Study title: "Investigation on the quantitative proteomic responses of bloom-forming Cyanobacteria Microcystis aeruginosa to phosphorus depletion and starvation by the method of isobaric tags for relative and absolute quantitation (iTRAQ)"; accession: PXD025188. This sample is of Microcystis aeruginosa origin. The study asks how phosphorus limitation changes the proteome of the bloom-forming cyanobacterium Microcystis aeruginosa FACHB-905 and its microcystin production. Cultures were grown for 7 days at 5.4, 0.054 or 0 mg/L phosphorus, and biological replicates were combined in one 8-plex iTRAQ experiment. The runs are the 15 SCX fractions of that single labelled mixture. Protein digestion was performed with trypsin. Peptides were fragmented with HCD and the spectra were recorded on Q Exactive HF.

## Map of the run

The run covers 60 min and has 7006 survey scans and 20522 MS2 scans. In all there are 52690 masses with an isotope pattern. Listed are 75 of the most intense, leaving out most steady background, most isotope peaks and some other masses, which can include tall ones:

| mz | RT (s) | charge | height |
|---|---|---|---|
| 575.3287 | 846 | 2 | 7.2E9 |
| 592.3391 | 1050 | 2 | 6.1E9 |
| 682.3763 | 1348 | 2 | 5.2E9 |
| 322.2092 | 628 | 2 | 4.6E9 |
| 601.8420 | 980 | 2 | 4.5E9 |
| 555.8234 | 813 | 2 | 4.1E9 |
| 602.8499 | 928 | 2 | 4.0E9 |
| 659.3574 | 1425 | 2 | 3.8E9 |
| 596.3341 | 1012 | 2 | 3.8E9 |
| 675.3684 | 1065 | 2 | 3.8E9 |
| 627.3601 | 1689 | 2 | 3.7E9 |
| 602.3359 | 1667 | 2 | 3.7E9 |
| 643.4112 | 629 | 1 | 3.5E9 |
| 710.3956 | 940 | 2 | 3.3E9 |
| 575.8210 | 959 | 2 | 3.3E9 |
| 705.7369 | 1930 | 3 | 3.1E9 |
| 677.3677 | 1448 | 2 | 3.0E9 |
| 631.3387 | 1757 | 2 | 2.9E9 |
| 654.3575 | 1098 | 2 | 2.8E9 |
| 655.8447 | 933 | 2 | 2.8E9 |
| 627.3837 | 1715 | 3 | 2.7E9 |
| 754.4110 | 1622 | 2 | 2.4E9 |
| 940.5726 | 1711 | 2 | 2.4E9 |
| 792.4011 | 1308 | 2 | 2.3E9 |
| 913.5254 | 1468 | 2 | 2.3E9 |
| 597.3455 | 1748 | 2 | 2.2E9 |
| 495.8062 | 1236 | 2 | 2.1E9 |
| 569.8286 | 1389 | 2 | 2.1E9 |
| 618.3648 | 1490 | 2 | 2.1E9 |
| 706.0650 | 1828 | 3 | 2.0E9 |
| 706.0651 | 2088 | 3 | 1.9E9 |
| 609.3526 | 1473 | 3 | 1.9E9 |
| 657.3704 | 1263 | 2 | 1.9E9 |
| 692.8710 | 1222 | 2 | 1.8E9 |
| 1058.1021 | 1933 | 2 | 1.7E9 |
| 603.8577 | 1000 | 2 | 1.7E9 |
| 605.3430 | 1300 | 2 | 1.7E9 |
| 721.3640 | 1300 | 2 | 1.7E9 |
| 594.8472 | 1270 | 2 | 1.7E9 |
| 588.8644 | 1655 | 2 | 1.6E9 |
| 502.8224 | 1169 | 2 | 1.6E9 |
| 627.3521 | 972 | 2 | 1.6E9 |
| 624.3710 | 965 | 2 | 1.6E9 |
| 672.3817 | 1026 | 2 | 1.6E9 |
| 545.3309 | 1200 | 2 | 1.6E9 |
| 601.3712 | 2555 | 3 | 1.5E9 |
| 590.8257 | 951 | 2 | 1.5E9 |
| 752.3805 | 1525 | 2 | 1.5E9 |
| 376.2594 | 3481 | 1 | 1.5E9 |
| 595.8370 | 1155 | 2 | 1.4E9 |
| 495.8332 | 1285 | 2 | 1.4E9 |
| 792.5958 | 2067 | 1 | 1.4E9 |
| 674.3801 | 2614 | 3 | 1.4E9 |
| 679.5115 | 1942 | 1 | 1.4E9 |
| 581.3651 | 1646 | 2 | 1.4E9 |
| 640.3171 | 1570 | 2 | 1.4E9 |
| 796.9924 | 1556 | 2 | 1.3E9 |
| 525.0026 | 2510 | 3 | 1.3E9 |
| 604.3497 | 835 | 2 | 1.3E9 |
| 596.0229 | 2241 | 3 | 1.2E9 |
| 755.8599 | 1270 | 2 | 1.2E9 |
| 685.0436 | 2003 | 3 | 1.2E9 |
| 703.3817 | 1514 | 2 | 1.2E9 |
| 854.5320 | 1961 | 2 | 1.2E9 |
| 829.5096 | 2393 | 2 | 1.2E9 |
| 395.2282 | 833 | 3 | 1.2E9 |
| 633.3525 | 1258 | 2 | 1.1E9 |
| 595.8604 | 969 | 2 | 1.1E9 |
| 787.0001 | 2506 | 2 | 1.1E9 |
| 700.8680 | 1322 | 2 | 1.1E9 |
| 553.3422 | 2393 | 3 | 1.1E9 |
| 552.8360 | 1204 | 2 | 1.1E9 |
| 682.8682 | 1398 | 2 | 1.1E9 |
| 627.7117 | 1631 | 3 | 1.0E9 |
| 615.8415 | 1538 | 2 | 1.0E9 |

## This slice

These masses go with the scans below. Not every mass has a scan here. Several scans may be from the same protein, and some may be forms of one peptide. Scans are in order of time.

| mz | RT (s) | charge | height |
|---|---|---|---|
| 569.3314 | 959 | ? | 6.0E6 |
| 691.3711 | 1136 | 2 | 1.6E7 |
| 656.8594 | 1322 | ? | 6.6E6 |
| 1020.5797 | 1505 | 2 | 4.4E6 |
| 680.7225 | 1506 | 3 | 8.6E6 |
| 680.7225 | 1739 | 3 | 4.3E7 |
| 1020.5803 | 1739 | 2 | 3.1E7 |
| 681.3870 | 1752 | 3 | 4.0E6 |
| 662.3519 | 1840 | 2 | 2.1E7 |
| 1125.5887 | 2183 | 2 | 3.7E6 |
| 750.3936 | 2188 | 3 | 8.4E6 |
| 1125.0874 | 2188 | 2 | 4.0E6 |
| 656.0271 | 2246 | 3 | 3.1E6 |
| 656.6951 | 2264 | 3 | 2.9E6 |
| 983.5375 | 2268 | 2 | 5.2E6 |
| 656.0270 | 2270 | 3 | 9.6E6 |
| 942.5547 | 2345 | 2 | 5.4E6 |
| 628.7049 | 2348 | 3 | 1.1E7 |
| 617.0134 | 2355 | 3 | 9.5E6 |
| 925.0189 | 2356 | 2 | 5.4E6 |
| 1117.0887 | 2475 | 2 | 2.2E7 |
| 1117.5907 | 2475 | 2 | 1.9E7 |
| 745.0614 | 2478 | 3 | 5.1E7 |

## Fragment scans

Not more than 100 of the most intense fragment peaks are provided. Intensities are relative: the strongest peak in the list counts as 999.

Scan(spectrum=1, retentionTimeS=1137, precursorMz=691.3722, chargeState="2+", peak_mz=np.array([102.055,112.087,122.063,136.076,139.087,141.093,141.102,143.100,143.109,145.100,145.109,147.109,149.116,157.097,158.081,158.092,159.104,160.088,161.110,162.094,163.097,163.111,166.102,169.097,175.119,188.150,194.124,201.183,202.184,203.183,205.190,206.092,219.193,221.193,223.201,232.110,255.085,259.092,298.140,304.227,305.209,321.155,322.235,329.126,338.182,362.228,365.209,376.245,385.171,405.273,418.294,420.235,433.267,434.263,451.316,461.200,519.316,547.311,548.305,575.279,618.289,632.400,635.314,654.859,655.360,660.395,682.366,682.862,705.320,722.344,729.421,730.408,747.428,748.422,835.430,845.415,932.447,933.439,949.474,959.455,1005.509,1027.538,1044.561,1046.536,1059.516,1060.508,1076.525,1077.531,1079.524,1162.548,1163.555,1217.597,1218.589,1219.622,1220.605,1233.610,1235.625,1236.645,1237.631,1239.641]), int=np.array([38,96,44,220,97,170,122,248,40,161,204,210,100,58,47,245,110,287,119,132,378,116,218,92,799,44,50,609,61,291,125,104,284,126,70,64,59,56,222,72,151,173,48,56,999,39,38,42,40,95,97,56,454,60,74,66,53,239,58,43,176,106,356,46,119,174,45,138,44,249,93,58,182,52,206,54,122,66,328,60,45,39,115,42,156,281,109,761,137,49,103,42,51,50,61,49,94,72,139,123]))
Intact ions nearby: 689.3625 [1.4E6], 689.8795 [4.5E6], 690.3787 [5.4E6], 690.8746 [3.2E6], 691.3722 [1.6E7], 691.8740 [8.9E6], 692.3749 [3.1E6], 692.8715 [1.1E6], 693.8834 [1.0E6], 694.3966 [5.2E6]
Peak identities:
y1: 175.119
y2: 338.182
y5: 635.314
y6: 722.344
y7: 835.430
y8: 949.474
b1: 433.267
b2: 547.311
b3: 660.395
b4: 747.428
b7: 1044.561
y1-NH3: 158.092
y2-NH3: 321.155
y5-NH3: 618.289
y6-NH3: 705.320
y8-NH3: 932.447
b4-H2O: 729.421
b4-NH3: 730.408
b7-NH3: 1027.538
a1: 405.273
a2: 519.316
a3: 632.400
prec-H2O++: 682.366
prec-NH3++: 682.862
int. PAE: 298.140
int. SPAE: 385.171
int. PAEY: 461.200
E immonium: 102.055
R-NH3 immonium: 112.087
Y immonium: 136.076
Match: [+304.2054]-QNLSPAEYR
Match confidence: 99%
Source protein: FAD-dependent oxidoreductase (MAE_38540, B0JPV2)

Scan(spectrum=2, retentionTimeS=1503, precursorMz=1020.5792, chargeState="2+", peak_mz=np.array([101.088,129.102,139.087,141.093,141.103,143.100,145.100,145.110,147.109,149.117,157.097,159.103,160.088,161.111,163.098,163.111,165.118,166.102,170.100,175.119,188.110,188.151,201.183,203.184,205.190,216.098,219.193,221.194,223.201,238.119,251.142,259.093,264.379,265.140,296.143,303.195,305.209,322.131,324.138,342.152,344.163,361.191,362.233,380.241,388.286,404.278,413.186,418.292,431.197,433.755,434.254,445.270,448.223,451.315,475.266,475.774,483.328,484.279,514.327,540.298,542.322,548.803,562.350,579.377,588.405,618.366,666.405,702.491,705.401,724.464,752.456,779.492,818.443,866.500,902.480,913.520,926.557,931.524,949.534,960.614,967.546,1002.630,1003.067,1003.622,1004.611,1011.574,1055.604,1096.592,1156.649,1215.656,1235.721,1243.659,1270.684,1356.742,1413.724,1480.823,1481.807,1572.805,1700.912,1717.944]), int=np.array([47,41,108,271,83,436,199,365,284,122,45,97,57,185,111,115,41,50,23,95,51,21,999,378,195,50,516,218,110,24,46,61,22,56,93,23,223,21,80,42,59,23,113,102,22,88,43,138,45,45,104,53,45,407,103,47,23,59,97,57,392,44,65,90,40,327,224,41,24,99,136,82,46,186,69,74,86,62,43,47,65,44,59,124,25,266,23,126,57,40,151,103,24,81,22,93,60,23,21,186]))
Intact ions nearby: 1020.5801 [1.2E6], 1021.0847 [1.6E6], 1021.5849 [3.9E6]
Peak identities:
y1: 451.315
y2: 579.377
y3: 666.405
y4: 779.492
y5: 926.557
y6: 1055.604
y7: 1156.649
y8: 1270.684
y10: 1480.823
b1: 362.233
y2-NH3: 562.350
b2-H2O: 445.270
b3-H2O: 542.322
b5-H2O: 752.456
b6-H2O: 866.500
b7-H2O: 967.546
b8-H2O: 1096.592
b9-H2O: 1243.659
b10-H2O: 1356.742
b12-NH3: 1572.805
prec-H2O++: 1011.574
cleaved tag: 305.209
Match: [+304.2054]-GTPPLNTEFLSQK[+304.2054]
Match confidence: 99%
Source protein: FAD-dependent oxidoreductase (MAE_38540, B0JPV2)

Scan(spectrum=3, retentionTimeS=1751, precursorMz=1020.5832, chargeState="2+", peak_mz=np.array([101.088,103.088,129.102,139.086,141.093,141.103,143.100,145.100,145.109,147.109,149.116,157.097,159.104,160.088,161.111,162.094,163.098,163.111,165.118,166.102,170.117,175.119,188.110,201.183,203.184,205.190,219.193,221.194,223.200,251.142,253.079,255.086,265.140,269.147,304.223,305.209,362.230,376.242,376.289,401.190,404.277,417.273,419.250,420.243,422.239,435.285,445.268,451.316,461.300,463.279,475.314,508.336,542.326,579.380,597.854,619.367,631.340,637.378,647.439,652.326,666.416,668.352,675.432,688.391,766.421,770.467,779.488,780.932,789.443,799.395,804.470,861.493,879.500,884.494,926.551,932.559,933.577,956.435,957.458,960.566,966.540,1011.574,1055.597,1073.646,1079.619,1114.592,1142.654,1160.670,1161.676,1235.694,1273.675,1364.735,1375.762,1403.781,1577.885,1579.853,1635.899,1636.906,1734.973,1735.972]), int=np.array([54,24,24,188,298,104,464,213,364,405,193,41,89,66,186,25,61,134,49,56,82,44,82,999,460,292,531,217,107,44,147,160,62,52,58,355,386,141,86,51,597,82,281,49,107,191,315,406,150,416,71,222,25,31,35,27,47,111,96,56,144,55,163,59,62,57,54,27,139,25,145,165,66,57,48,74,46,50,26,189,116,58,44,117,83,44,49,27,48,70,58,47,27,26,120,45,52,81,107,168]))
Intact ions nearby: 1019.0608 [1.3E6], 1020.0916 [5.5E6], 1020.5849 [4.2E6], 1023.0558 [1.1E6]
The same precursor as scan 2, but 4 min later. The peaks in common include that scan's b1, y1, y2, y3, y4, y5 and y6.
Peak identities:
y1: 451.316
y2: 579.380
y3: 666.416
y4: 779.488
y5: 926.551
y6: 1055.597
y11: 1577.885
y11++: 789.443
b1: 362.230
b2: 463.279
b5: 770.467
b6: 884.494
b8: 1114.592
y11-NH3++: 780.932
b2-H2O: 445.268
b3-H2O: 542.326
a2: 435.285
prec-H2O++: 1011.574
cleaved tag: 305.209
Match: [+304.2054]-GTPPLNTEFLSQK[+304.2054]
Match confidence: 99%
Source protein: FAD-dependent oxidoreductase (MAE_38540, B0JPV2)

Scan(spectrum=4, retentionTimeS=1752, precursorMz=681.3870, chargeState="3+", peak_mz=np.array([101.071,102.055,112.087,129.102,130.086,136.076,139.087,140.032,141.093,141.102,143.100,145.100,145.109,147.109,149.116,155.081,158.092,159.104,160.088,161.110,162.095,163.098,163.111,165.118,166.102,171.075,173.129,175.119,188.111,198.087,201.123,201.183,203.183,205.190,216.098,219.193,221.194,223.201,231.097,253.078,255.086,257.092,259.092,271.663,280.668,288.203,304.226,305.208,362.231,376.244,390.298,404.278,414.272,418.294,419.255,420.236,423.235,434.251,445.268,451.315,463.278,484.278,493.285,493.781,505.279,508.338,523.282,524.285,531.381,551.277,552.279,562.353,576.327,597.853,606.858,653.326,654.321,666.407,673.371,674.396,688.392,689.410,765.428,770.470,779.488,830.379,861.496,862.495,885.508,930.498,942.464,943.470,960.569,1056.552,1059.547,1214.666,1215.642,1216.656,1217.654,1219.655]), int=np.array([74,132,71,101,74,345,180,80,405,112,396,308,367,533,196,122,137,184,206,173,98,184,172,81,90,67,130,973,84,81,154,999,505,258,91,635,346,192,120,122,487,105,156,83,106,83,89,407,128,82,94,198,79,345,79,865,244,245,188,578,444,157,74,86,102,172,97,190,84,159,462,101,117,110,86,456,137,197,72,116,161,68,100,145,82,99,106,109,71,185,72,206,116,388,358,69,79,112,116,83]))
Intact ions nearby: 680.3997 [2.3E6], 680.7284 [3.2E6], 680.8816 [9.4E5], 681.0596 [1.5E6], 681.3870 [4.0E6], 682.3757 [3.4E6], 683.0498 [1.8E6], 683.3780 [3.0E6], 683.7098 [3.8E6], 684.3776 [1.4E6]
Peak identities:
y1: 451.315
y3: 666.407
y4: 779.488
b1: 362.231
b2: 463.278
b5: 770.470
y2-NH3: 562.353
b2-H2O: 445.268
Q immonium: 101.071
E immonium: 102.055
cleaved tag: 305.208
Match: [+304.2054]-GTPPLN[+0.9840]TEFLSQK[+304.2054] as its M+1 isotope
Match confidence: 65%
Other possibilities: [+304.2054]-GTPPLNTEFLSQK[+304.2054] as its M+2 isotope, probability 10%
Deamidation and a 13C precursor both add about 1 Da.
Source protein: FAD-dependent oxidoreductase (MAE_38540, B0JPV2), if the peptide is right

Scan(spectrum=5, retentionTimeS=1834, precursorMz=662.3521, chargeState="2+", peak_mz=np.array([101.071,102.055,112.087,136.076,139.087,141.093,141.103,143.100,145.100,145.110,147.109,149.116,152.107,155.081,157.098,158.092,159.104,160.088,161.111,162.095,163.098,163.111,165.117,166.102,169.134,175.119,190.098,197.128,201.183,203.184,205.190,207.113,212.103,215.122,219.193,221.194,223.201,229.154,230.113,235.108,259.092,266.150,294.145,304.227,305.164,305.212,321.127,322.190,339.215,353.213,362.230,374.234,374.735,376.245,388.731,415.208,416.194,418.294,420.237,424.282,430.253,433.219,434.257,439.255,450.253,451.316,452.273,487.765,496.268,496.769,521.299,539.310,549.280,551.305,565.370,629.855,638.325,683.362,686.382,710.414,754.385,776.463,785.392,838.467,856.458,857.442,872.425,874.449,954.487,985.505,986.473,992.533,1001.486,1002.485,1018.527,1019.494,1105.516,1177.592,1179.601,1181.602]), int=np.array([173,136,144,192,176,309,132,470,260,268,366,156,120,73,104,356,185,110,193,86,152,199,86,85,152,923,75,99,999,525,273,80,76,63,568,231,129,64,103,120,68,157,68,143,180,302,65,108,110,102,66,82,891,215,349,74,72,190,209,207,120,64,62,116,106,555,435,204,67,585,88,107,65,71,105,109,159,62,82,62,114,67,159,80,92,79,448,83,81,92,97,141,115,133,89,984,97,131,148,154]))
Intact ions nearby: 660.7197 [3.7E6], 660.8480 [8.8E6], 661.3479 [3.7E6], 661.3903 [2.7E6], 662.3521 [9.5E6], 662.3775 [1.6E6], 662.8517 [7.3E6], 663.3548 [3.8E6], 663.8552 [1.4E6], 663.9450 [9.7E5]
Peak identities:
y1: 175.119
y2: 322.190
y3: 450.253
y5: 638.325
y6: 785.392
y7: 872.425
b1: 452.273
b2: 539.310
b3: 686.382
b5: 874.449
y1-NH3: 158.092
y2-NH3: 305.164
y3-NH3: 433.219
b2-H2O: 521.299
b5-H2O: 856.458
b6-NH3: 985.505
a1: 424.282
Q immonium: 101.071
R-NH3 immonium: 112.087
cleaved tag: 305.212
Match: [+304.2054]-FSFSTQFR
Match confidence: 99%
Source protein: Periplasmic protein (MAE_40910, B0JR44)

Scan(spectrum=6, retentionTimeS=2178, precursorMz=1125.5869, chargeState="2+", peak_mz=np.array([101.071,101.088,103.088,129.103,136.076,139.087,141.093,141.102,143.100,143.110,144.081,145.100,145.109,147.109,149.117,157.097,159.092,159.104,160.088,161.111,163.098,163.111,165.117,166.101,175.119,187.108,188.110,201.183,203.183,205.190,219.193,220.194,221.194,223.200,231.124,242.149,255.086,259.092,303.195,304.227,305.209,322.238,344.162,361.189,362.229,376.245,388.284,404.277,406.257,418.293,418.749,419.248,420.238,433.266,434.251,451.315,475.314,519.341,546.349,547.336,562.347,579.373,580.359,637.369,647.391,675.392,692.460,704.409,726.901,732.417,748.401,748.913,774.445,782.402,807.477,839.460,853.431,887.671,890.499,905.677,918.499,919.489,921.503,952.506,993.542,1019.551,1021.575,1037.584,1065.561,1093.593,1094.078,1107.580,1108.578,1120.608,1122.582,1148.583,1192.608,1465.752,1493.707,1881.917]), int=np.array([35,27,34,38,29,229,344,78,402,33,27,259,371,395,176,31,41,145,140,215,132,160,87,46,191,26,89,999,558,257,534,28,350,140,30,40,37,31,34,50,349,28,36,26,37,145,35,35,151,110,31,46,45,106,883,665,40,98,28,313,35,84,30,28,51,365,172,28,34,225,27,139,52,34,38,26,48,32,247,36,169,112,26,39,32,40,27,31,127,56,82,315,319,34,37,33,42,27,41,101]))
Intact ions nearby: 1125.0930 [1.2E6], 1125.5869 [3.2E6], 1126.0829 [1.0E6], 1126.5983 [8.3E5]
Peak identities:
y1: 451.315
y2: 579.373
y3: 692.460
y4: 807.477
b1: 434.251
b2: 547.336
b3: 675.392
b4: 732.417
b5: 918.499
b6: 1065.561
y2-NH3: 562.347
y5-NH3: 919.489
y7-CH4SO: 1120.608
b7-H2O: 1148.583
b10-CH4SO: 1493.707
a1: 406.257
a2: 519.341
a3: 647.391
a5: 890.499
Q immonium: 101.071
W immonium: 159.092
cleaved tag: 305.209
Match: [+304.2054]-ELQGWFTM[+15.9949]EDLQK[+304.2054] as its M+1 isotope
Match confidence: 99%
Source protein: Periplasmic protein (MAE_40910, B0JR44)

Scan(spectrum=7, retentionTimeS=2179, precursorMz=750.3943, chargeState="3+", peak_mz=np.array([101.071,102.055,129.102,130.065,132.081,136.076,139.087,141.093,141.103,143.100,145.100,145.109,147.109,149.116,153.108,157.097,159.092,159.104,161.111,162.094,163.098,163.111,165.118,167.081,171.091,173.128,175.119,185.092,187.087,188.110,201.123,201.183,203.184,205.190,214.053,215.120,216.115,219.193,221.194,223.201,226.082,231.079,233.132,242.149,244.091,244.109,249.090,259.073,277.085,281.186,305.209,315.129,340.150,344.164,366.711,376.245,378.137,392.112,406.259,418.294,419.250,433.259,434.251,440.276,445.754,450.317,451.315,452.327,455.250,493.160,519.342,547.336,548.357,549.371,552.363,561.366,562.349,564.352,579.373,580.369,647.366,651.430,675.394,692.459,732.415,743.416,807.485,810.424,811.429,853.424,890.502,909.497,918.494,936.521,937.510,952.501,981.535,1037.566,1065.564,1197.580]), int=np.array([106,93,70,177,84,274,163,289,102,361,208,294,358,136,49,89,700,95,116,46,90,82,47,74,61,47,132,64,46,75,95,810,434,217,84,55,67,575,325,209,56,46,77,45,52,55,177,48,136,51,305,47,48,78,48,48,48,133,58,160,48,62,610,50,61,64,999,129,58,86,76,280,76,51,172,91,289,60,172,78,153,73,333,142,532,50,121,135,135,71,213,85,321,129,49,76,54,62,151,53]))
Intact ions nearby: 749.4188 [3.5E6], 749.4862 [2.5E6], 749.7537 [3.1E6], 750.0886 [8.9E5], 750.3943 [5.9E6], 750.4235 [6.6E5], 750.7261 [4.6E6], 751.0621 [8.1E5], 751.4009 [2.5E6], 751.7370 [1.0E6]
Peak identities:
y1: 451.315
y2: 579.373
y3: 692.459
y4: 807.485
y5: 936.521
b1: 434.251
b2: 547.336
b3: 675.394
b4: 732.415
b5: 918.494
b6: 1065.564
y2-H2O: 561.366
y2-NH3: 562.349
a1: 406.259
a2: 519.342
a5: 890.502
a6: 1037.566
int. M[+15.9949]ED: 392.112
int. TM[+15.9949]ED: 493.160
Q immonium: 101.071
E immonium: 102.055
W immonium: 159.092
cleaved tag: 305.209
Match: [+304.2054]-ELQGWFTM[+15.9949]EDLQK[+304.2054]
Match confidence: 99%
Source protein: Periplasmic protein (MAE_40910, B0JR44)

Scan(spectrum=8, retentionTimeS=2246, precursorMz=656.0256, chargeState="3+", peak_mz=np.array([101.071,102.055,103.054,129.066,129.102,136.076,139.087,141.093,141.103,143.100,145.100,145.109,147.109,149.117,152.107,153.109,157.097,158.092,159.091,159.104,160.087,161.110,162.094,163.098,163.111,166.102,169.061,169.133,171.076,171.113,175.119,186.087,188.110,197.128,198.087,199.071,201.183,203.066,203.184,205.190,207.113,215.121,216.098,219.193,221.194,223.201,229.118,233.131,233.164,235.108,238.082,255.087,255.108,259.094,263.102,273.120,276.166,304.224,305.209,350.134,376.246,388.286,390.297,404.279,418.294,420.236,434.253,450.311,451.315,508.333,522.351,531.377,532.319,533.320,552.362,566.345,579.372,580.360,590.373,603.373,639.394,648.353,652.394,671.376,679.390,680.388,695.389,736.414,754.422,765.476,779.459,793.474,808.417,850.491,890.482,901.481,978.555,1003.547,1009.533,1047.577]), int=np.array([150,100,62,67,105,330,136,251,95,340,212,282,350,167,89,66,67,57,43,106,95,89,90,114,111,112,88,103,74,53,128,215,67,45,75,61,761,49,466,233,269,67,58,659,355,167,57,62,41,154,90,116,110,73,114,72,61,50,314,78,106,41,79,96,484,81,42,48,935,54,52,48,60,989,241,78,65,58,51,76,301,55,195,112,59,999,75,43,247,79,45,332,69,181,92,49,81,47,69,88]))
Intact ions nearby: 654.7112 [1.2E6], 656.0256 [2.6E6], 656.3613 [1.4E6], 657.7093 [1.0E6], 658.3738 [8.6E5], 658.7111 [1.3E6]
Peak identities:
y1: 451.315
y2: 552.362
y3: 639.394
y4: 754.422
y5: 901.481
b1: 418.294
b2: 533.320
b3: 680.388
b4: 793.474
b5: 850.491
b6: 978.555
y4-H2O: 736.414
b7-H2O: 1047.577
a1: 390.297
a3: 652.394
a4: 765.476
int. GQS-H2O: 255.108
int. GQS: 273.120
int. SFD: 350.134
Q immonium: 101.071
cleaved tag: 305.209
Match: [+304.2054]-LDFIGQSFDSTK[+304.2054]
Match confidence: 99%
Source protein: Uncharacterized protein (MAE_45800, B0JUF4)

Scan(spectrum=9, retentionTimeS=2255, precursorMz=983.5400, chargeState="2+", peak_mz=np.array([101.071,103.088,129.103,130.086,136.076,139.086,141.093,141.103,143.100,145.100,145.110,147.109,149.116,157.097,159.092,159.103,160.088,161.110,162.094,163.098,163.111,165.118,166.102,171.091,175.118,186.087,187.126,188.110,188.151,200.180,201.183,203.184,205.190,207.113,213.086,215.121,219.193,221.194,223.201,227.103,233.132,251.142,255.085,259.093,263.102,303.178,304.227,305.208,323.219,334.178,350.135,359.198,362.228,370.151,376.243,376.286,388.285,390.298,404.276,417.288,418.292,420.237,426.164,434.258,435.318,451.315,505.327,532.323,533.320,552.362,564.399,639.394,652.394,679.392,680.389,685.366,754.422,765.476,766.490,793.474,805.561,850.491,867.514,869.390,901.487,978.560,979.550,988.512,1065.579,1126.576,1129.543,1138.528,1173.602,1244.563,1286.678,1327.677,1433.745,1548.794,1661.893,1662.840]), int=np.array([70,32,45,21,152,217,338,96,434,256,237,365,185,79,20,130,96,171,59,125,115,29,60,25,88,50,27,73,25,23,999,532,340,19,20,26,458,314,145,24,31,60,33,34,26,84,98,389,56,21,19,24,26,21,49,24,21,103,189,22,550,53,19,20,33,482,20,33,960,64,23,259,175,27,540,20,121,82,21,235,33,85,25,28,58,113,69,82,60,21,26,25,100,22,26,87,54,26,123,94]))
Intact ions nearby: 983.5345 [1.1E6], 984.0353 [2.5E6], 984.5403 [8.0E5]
Same neutral mass as scan 8, in a different charge state and at about the same time. The peaks in common include that scan's b4, b5, b6, y1, y2, y3, y4 and y5.
Peak identities:
y1: 451.315
y2: 552.362
y3: 639.394
y4: 754.422
y5: 901.487
y6: 988.512
y8: 1173.602
y9: 1286.678
y10: 1433.745
y11: 1548.794
b1: 418.292
b2: 533.320
b3: 680.389
b4: 793.474
b5: 850.491
b6: 978.560
b7: 1065.579
b9: 1327.677
a1: 390.298
a2: 505.327
a3: 652.394
a4: 765.476
int. SFD: 350.135
Q immonium: 101.071
cleaved tag: 305.208
Match: [+304.2054]-LDFIGQSFDSTK[+304.2054]
Match confidence: 99%
Source protein: Uncharacterized protein (MAE_45800, B0JUF4)

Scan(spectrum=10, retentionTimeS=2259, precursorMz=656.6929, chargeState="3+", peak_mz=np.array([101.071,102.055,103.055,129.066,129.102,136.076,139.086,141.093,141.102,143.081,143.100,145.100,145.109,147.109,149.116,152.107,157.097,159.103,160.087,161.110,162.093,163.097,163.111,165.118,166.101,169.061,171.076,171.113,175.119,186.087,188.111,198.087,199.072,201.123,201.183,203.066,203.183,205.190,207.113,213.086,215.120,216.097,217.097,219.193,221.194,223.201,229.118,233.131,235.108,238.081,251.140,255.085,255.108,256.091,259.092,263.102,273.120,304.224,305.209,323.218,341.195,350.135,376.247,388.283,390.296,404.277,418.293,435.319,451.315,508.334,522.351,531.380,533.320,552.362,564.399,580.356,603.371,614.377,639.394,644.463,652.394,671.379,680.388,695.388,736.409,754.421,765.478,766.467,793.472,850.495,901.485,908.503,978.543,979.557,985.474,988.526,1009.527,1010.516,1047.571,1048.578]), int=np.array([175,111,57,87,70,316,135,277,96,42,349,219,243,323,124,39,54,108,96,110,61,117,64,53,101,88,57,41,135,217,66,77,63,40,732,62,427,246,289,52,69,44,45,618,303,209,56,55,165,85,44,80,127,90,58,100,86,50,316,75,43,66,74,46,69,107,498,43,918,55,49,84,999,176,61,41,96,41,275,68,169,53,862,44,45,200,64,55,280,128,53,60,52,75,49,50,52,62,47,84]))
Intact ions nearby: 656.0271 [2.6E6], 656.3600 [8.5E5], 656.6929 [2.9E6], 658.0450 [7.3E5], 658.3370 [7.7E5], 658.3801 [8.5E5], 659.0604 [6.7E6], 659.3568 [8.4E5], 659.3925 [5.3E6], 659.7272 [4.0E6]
Peak identities:
y1: 451.315
y2: 552.362
y3: 639.394
y4: 754.421
y5: 901.485
y6: 988.526
b1: 418.293
b2: 533.320
b3: 680.388
b4: 793.472
b5: 850.495
b6: 978.543
y4-H2O: 736.409
b7-H2O: 1047.571
a1: 390.296
a3: 652.394
a4: 765.478
int. GQS-H2O: 255.108
int. GQS: 273.120
int. SFD: 350.135
Q immonium: 101.071
cleaved tag: 305.209
b7-H2O isotope: 1048.578
Match: [+304.2054]-LDFIGQSFDSTK[+304.2054] as its M+2 isotope
Match confidence: 99%
Source protein: Uncharacterized protein (MAE_45800, B0JUF4)

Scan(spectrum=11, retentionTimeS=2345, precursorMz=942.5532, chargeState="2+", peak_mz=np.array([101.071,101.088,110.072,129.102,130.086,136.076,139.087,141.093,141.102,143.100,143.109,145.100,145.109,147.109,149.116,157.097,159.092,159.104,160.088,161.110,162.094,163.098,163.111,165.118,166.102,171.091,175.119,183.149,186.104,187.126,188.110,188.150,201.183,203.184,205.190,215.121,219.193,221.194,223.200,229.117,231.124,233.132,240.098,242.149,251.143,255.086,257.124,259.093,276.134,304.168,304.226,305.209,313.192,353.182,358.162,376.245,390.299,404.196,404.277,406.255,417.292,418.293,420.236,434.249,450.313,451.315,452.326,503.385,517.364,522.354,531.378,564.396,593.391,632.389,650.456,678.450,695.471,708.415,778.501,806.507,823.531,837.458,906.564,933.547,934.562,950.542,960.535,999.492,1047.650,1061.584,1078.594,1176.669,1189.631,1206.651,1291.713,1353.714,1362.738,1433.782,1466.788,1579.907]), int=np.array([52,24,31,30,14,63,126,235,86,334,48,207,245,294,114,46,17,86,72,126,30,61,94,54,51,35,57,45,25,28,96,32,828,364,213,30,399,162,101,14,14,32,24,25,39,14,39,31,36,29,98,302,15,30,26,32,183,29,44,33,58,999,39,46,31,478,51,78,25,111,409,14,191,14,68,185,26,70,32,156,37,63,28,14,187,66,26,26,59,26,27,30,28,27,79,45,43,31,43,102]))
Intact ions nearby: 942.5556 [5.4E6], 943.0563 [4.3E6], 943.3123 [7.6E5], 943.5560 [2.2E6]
Peak identities:
y1: 451.315
y2: 522.354
y3: 593.391
y4: 708.415
y5: 837.458
y6: 950.542
y7: 1078.594
y8: 1206.651
y9: 1353.714
y10: 1466.788
b1: 418.293
b2: 531.378
b3: 678.450
b4: 806.507
b5: 934.562
b6: 1047.650
b7: 1176.669
b8: 1291.713
b9: 1362.738
b10: 1433.782
y7-NH3: 1061.584
y8-NH3: 1189.631
a1: 390.299
a2: 503.385
a3: 650.456
a5: 906.564
prec-H2O++: 933.547
Q immonium: 101.071
cleaved tag: 305.209
Match: [+304.2054]-LLFQQLEDAAK[+304.2054]
Match confidence: 99%
Source protein: FAD-dependent oxidoreductase (MAE_38540, B0JPV2)

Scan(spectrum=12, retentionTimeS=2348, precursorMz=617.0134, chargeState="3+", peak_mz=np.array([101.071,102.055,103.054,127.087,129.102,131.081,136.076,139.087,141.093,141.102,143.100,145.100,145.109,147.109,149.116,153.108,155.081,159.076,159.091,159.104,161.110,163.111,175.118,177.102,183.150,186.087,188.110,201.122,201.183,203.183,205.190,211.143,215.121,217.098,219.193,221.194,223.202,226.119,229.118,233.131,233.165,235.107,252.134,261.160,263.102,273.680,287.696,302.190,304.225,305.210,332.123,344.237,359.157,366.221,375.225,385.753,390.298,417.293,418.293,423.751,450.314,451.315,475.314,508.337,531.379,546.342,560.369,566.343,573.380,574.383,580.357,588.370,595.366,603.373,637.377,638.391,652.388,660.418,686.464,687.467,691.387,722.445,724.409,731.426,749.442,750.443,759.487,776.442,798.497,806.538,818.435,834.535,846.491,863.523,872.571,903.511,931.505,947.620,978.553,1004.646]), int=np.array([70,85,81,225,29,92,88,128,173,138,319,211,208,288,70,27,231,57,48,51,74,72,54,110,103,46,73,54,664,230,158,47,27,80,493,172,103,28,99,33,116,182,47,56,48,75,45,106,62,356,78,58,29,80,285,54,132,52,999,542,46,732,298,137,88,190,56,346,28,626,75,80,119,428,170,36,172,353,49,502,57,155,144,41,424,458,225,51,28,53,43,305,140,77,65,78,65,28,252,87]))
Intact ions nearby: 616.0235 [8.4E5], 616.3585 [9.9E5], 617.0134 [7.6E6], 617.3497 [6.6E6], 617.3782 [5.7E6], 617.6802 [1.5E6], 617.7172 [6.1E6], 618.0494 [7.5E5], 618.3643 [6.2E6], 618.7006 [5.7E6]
Peak identities:
y1: 451.315
y2: 566.343
y3: 637.377
y4: 724.409
b1: 418.293
b3: 603.373
b4: 750.443
b5: 863.523
b6: 978.553
b5-NH3: 846.491
a1: 390.298
a4: 722.445
Q immonium: 101.071
cleaved tag: 305.210
Match: [+304.2054]-IQGFIDFSADK[+304.2054]
Match confidence: 99%
Source protein: Uncharacterized protein (MAE_45800, B0JUF4)
Likely co-fragmented peptide: [+304.2054]-IGVIFLGPPGSGK[+304.2054] (3+, m/z 617.38): b2 475.314, y2 508.337, b3 574.383, y3 595.366, y4 652.388, b4 687.467, y5 749.442, b5 834.535, y7 903.511, b6 947.620

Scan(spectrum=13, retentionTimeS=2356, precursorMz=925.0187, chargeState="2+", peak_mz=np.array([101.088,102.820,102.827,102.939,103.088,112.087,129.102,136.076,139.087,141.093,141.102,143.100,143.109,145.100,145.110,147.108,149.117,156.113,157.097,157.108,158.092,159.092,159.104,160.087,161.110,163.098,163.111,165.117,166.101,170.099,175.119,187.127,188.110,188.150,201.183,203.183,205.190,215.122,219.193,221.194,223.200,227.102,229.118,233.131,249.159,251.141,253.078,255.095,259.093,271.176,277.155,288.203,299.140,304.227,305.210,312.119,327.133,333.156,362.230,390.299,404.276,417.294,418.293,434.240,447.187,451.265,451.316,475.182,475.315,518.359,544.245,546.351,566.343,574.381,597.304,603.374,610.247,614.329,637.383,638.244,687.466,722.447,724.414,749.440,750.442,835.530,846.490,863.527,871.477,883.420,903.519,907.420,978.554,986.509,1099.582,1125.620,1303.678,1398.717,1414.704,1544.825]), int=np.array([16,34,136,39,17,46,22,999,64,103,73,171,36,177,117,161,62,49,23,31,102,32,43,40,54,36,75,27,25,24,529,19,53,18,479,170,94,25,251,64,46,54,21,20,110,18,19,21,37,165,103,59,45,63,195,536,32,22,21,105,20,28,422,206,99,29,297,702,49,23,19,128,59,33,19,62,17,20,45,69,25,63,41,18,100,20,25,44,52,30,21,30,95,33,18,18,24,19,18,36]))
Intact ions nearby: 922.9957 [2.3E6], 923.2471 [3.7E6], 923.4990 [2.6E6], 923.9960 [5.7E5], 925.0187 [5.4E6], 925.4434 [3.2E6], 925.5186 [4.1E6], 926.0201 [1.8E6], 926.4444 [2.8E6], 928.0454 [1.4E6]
Same neutral mass as scan 12, in a different charge state and at about the same time. Shared peaks include that scan's b3, b4, b5, b6, y1, y2, y3 and y4.
Peak identities:
y1: 451.316
y2: 566.343
y3: 637.383
y4: 724.414
y5: 871.477
y6: 986.509
y7: 1099.582
y9: 1303.678
b1: 418.293
b2: 546.351
b3: 603.374
b4: 750.442
b5: 863.527
b6: 978.554
b7: 1125.620
b10: 1398.717
y10-NH3: 1414.704
a1: 390.299
a2: 518.359
a4: 722.447
a5: 835.530
cleaved tag: 305.210
Match: [+304.2054]-IQGFIDFSADK[+304.2054]
Match confidence: 99%
Source protein: Uncharacterized protein (MAE_45800, B0JUF4)

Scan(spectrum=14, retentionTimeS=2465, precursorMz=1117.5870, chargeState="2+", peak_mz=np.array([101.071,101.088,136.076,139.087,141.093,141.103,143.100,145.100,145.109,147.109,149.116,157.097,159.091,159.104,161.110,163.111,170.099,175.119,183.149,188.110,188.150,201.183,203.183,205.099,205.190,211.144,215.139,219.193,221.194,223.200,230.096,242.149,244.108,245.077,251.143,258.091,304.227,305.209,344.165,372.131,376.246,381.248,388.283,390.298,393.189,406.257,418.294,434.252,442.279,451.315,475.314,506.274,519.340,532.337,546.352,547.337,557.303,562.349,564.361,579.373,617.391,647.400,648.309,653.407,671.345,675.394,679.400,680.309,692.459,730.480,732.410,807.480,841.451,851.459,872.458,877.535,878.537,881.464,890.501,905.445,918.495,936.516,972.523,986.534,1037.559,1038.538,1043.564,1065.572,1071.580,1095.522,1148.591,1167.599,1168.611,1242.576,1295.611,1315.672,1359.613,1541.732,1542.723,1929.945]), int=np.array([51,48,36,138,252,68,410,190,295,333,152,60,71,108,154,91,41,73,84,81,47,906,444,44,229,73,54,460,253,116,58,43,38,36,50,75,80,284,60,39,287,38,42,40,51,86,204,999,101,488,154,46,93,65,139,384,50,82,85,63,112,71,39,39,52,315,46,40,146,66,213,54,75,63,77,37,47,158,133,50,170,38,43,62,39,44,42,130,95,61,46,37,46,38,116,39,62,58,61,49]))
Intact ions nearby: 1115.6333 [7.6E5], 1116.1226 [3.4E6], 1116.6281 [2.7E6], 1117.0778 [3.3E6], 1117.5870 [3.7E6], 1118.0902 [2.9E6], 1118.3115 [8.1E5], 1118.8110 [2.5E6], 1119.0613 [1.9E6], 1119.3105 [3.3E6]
Peak identities:
y1: 451.315
y2: 579.373
y3: 692.459
y4: 807.480
y5: 936.516
y7: 1168.611
y8: 1315.672
b1: 434.252
b2: 547.337
b3: 675.394
b4: 732.410
b5: 918.495
b6: 1065.572
b10: 1541.732
y2-NH3: 562.349
b7-H2O: 1148.591
a1: 406.257
a2: 519.340
a3: 647.400
a5: 890.501
a6: 1037.559
Q immonium: 101.071
W immonium: 159.091
cleaved tag: 305.209
b10 isotope: 1542.723
Match: [+304.2054]-ELQGWFTMEDLQK[+304.2054] as its M+1 isotope
Match confidence: 99%
Source protein: Periplasmic protein (MAE_40910, B0JR44)

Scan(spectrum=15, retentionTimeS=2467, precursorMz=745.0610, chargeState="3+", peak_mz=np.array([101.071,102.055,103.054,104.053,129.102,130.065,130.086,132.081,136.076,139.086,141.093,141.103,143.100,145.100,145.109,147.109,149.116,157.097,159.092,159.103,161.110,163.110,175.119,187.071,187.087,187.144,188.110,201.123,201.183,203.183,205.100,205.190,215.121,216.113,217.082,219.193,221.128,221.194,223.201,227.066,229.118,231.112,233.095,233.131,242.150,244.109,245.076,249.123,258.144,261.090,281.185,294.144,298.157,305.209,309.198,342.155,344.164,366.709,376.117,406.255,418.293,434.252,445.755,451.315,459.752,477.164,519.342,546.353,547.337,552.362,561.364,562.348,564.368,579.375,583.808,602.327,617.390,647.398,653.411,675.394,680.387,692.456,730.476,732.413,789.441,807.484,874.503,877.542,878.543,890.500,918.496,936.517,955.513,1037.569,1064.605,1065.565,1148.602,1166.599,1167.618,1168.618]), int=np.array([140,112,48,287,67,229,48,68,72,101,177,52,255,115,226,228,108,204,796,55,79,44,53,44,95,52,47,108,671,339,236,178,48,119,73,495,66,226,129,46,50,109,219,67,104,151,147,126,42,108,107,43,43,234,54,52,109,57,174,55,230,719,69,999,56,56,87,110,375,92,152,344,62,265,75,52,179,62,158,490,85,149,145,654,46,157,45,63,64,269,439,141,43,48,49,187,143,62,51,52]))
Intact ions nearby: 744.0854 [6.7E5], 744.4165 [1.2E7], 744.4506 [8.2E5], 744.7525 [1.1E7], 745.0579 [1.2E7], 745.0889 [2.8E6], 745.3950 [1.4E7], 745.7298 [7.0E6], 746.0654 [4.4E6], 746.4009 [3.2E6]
Against scan 7, this peptide measures about 16.00 Da lighter. Recurring here: that scan's b4, b5, b6, y1, y2, y3, y4 and y5.
Peak identities:
y1: 451.315
y2: 579.375
y3: 692.456
y4: 807.484
y5: 936.517
y7: 1168.618
b1: 434.252
b2: 547.337
b3: 675.394
b4: 732.413
b5: 918.496
b6: 1065.565
b7: 1166.599
y2-H2O: 561.364
y2-NH3: 562.348
b7-H2O: 1148.602
a1: 406.255
a2: 519.342
a3: 647.398
a5: 890.500
a6: 1037.569
int. DL-CO: 201.123
int. TM-CO: 205.100
int. GW-CO: 216.113
int. ED-CO: 217.082
int. FT-CO: 221.128
int. ED-H2O: 227.066
int. DL: 229.118
int. FT-H2O: 231.112
int. TM: 233.095
int. LQ: 242.150
int. GW: 244.109
int. ED: 245.076
int. FT: 249.123
int. ME: 261.090
int. MED: 376.117
int. TMED: 477.164
Q immonium: 101.071
E immonium: 102.055
M immonium: 104.053
W immonium: 159.092
cleaved tag: 305.209
Match: [+304.2054]-ELQGWFTMEDLQK[+304.2054]
Match confidence: 99%
Source protein: Periplasmic protein (MAE_40910, B0JR44)

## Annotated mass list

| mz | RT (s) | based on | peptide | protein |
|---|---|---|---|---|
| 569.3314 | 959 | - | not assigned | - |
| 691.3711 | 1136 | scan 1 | [+304.2054]-QNLSPAEYR | FAD-dependent oxidoreductase (B0JPV2) |
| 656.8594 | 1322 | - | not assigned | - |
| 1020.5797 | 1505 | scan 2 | [+304.2054]-GTPPLNTEFLSQK[+304.2054] | FAD-dependent oxidoreductase (B0JPV2) |
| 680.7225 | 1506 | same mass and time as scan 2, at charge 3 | [+304.2054]-GTPPLNTEFLSQK[+304.2054] | FAD-dependent oxidoreductase (B0JPV2) |
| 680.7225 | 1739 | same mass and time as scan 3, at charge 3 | [+304.2054]-GTPPLNTEFLSQK[+304.2054] | FAD-dependent oxidoreductase (B0JPV2) |
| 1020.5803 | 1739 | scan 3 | [+304.2054]-GTPPLNTEFLSQK[+304.2054] | FAD-dependent oxidoreductase (B0JPV2) |
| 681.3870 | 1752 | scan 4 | [+304.2054]-GTPPLN[+0.9840]TEFLSQK[+304.2054] as its M+1 isotope (uncertain) | FAD-dependent oxidoreductase (B0JPV2), if the peptide is right |
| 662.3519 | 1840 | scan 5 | [+304.2054]-FSFSTQFR | Periplasmic protein (B0JR44) |
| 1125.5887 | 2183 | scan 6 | [+304.2054]-ELQGWFTM[+15.9949]EDLQK[+304.2054] as its M+1 isotope | Periplasmic protein (B0JR44) |
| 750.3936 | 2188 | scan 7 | [+304.2054]-ELQGWFTM[+15.9949]EDLQK[+304.2054] | Periplasmic protein (B0JR44) |
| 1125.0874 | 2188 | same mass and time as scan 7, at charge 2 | [+304.2054]-ELQGWFTM[+15.9949]EDLQK[+304.2054] | Periplasmic protein (B0JR44) |
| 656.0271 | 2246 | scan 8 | [+304.2054]-LDFIGQSFDSTK[+304.2054] | Uncharacterized protein (B0JUF4) |
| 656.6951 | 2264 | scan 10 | [+304.2054]-LDFIGQSFDSTK[+304.2054] as its M+2 isotope | Uncharacterized protein (B0JUF4) |
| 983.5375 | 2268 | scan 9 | [+304.2054]-LDFIGQSFDSTK[+304.2054] | Uncharacterized protein (B0JUF4) |
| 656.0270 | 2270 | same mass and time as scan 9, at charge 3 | [+304.2054]-LDFIGQSFDSTK[+304.2054] | Uncharacterized protein (B0JUF4) |
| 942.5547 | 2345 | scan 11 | [+304.2054]-LLFQQLEDAAK[+304.2054] | FAD-dependent oxidoreductase (B0JPV2) |
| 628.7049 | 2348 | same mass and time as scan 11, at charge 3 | [+304.2054]-LLFQQLEDAAK[+304.2054] | FAD-dependent oxidoreductase (B0JPV2) |
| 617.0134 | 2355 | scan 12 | [+304.2054]-IQGFIDFSADK[+304.2054] | Uncharacterized protein (B0JUF4) |
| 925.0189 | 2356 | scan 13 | [+304.2054]-IQGFIDFSADK[+304.2054] | Uncharacterized protein (B0JUF4) |
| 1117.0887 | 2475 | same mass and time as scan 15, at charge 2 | [+304.2054]-ELQGWFTMEDLQK[+304.2054] | Periplasmic protein (B0JR44) |
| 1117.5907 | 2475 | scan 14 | [+304.2054]-ELQGWFTMEDLQK[+304.2054] as its M+1 isotope | Periplasmic protein (B0JR44) |
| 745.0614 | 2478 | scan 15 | [+304.2054]-ELQGWFTMEDLQK[+304.2054] | Periplasmic protein (B0JR44) |

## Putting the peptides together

- Scans 1, 2, 3 and 11: 3 peptides of FAD-dependent oxidoreductase (MAE_38540, B0JPV2). These scans cover residues 140-150, 194-206 and 496-504 of its 683 residues. Scan 4 may belong here too.
- Scans 5, 6, 7, 14 and 15: 2 peptides of Periplasmic protein (MAE_40910, B0JR44). These scans cover residues 73-85 and 106-113 of its 200 residues.
- Scans 8, 9, 10, 12 and 13: 2 peptides of Uncharacterized protein (MAE_45800, B0JUF4). These scans cover residues 219-230 and 251-261 of its 296 residues.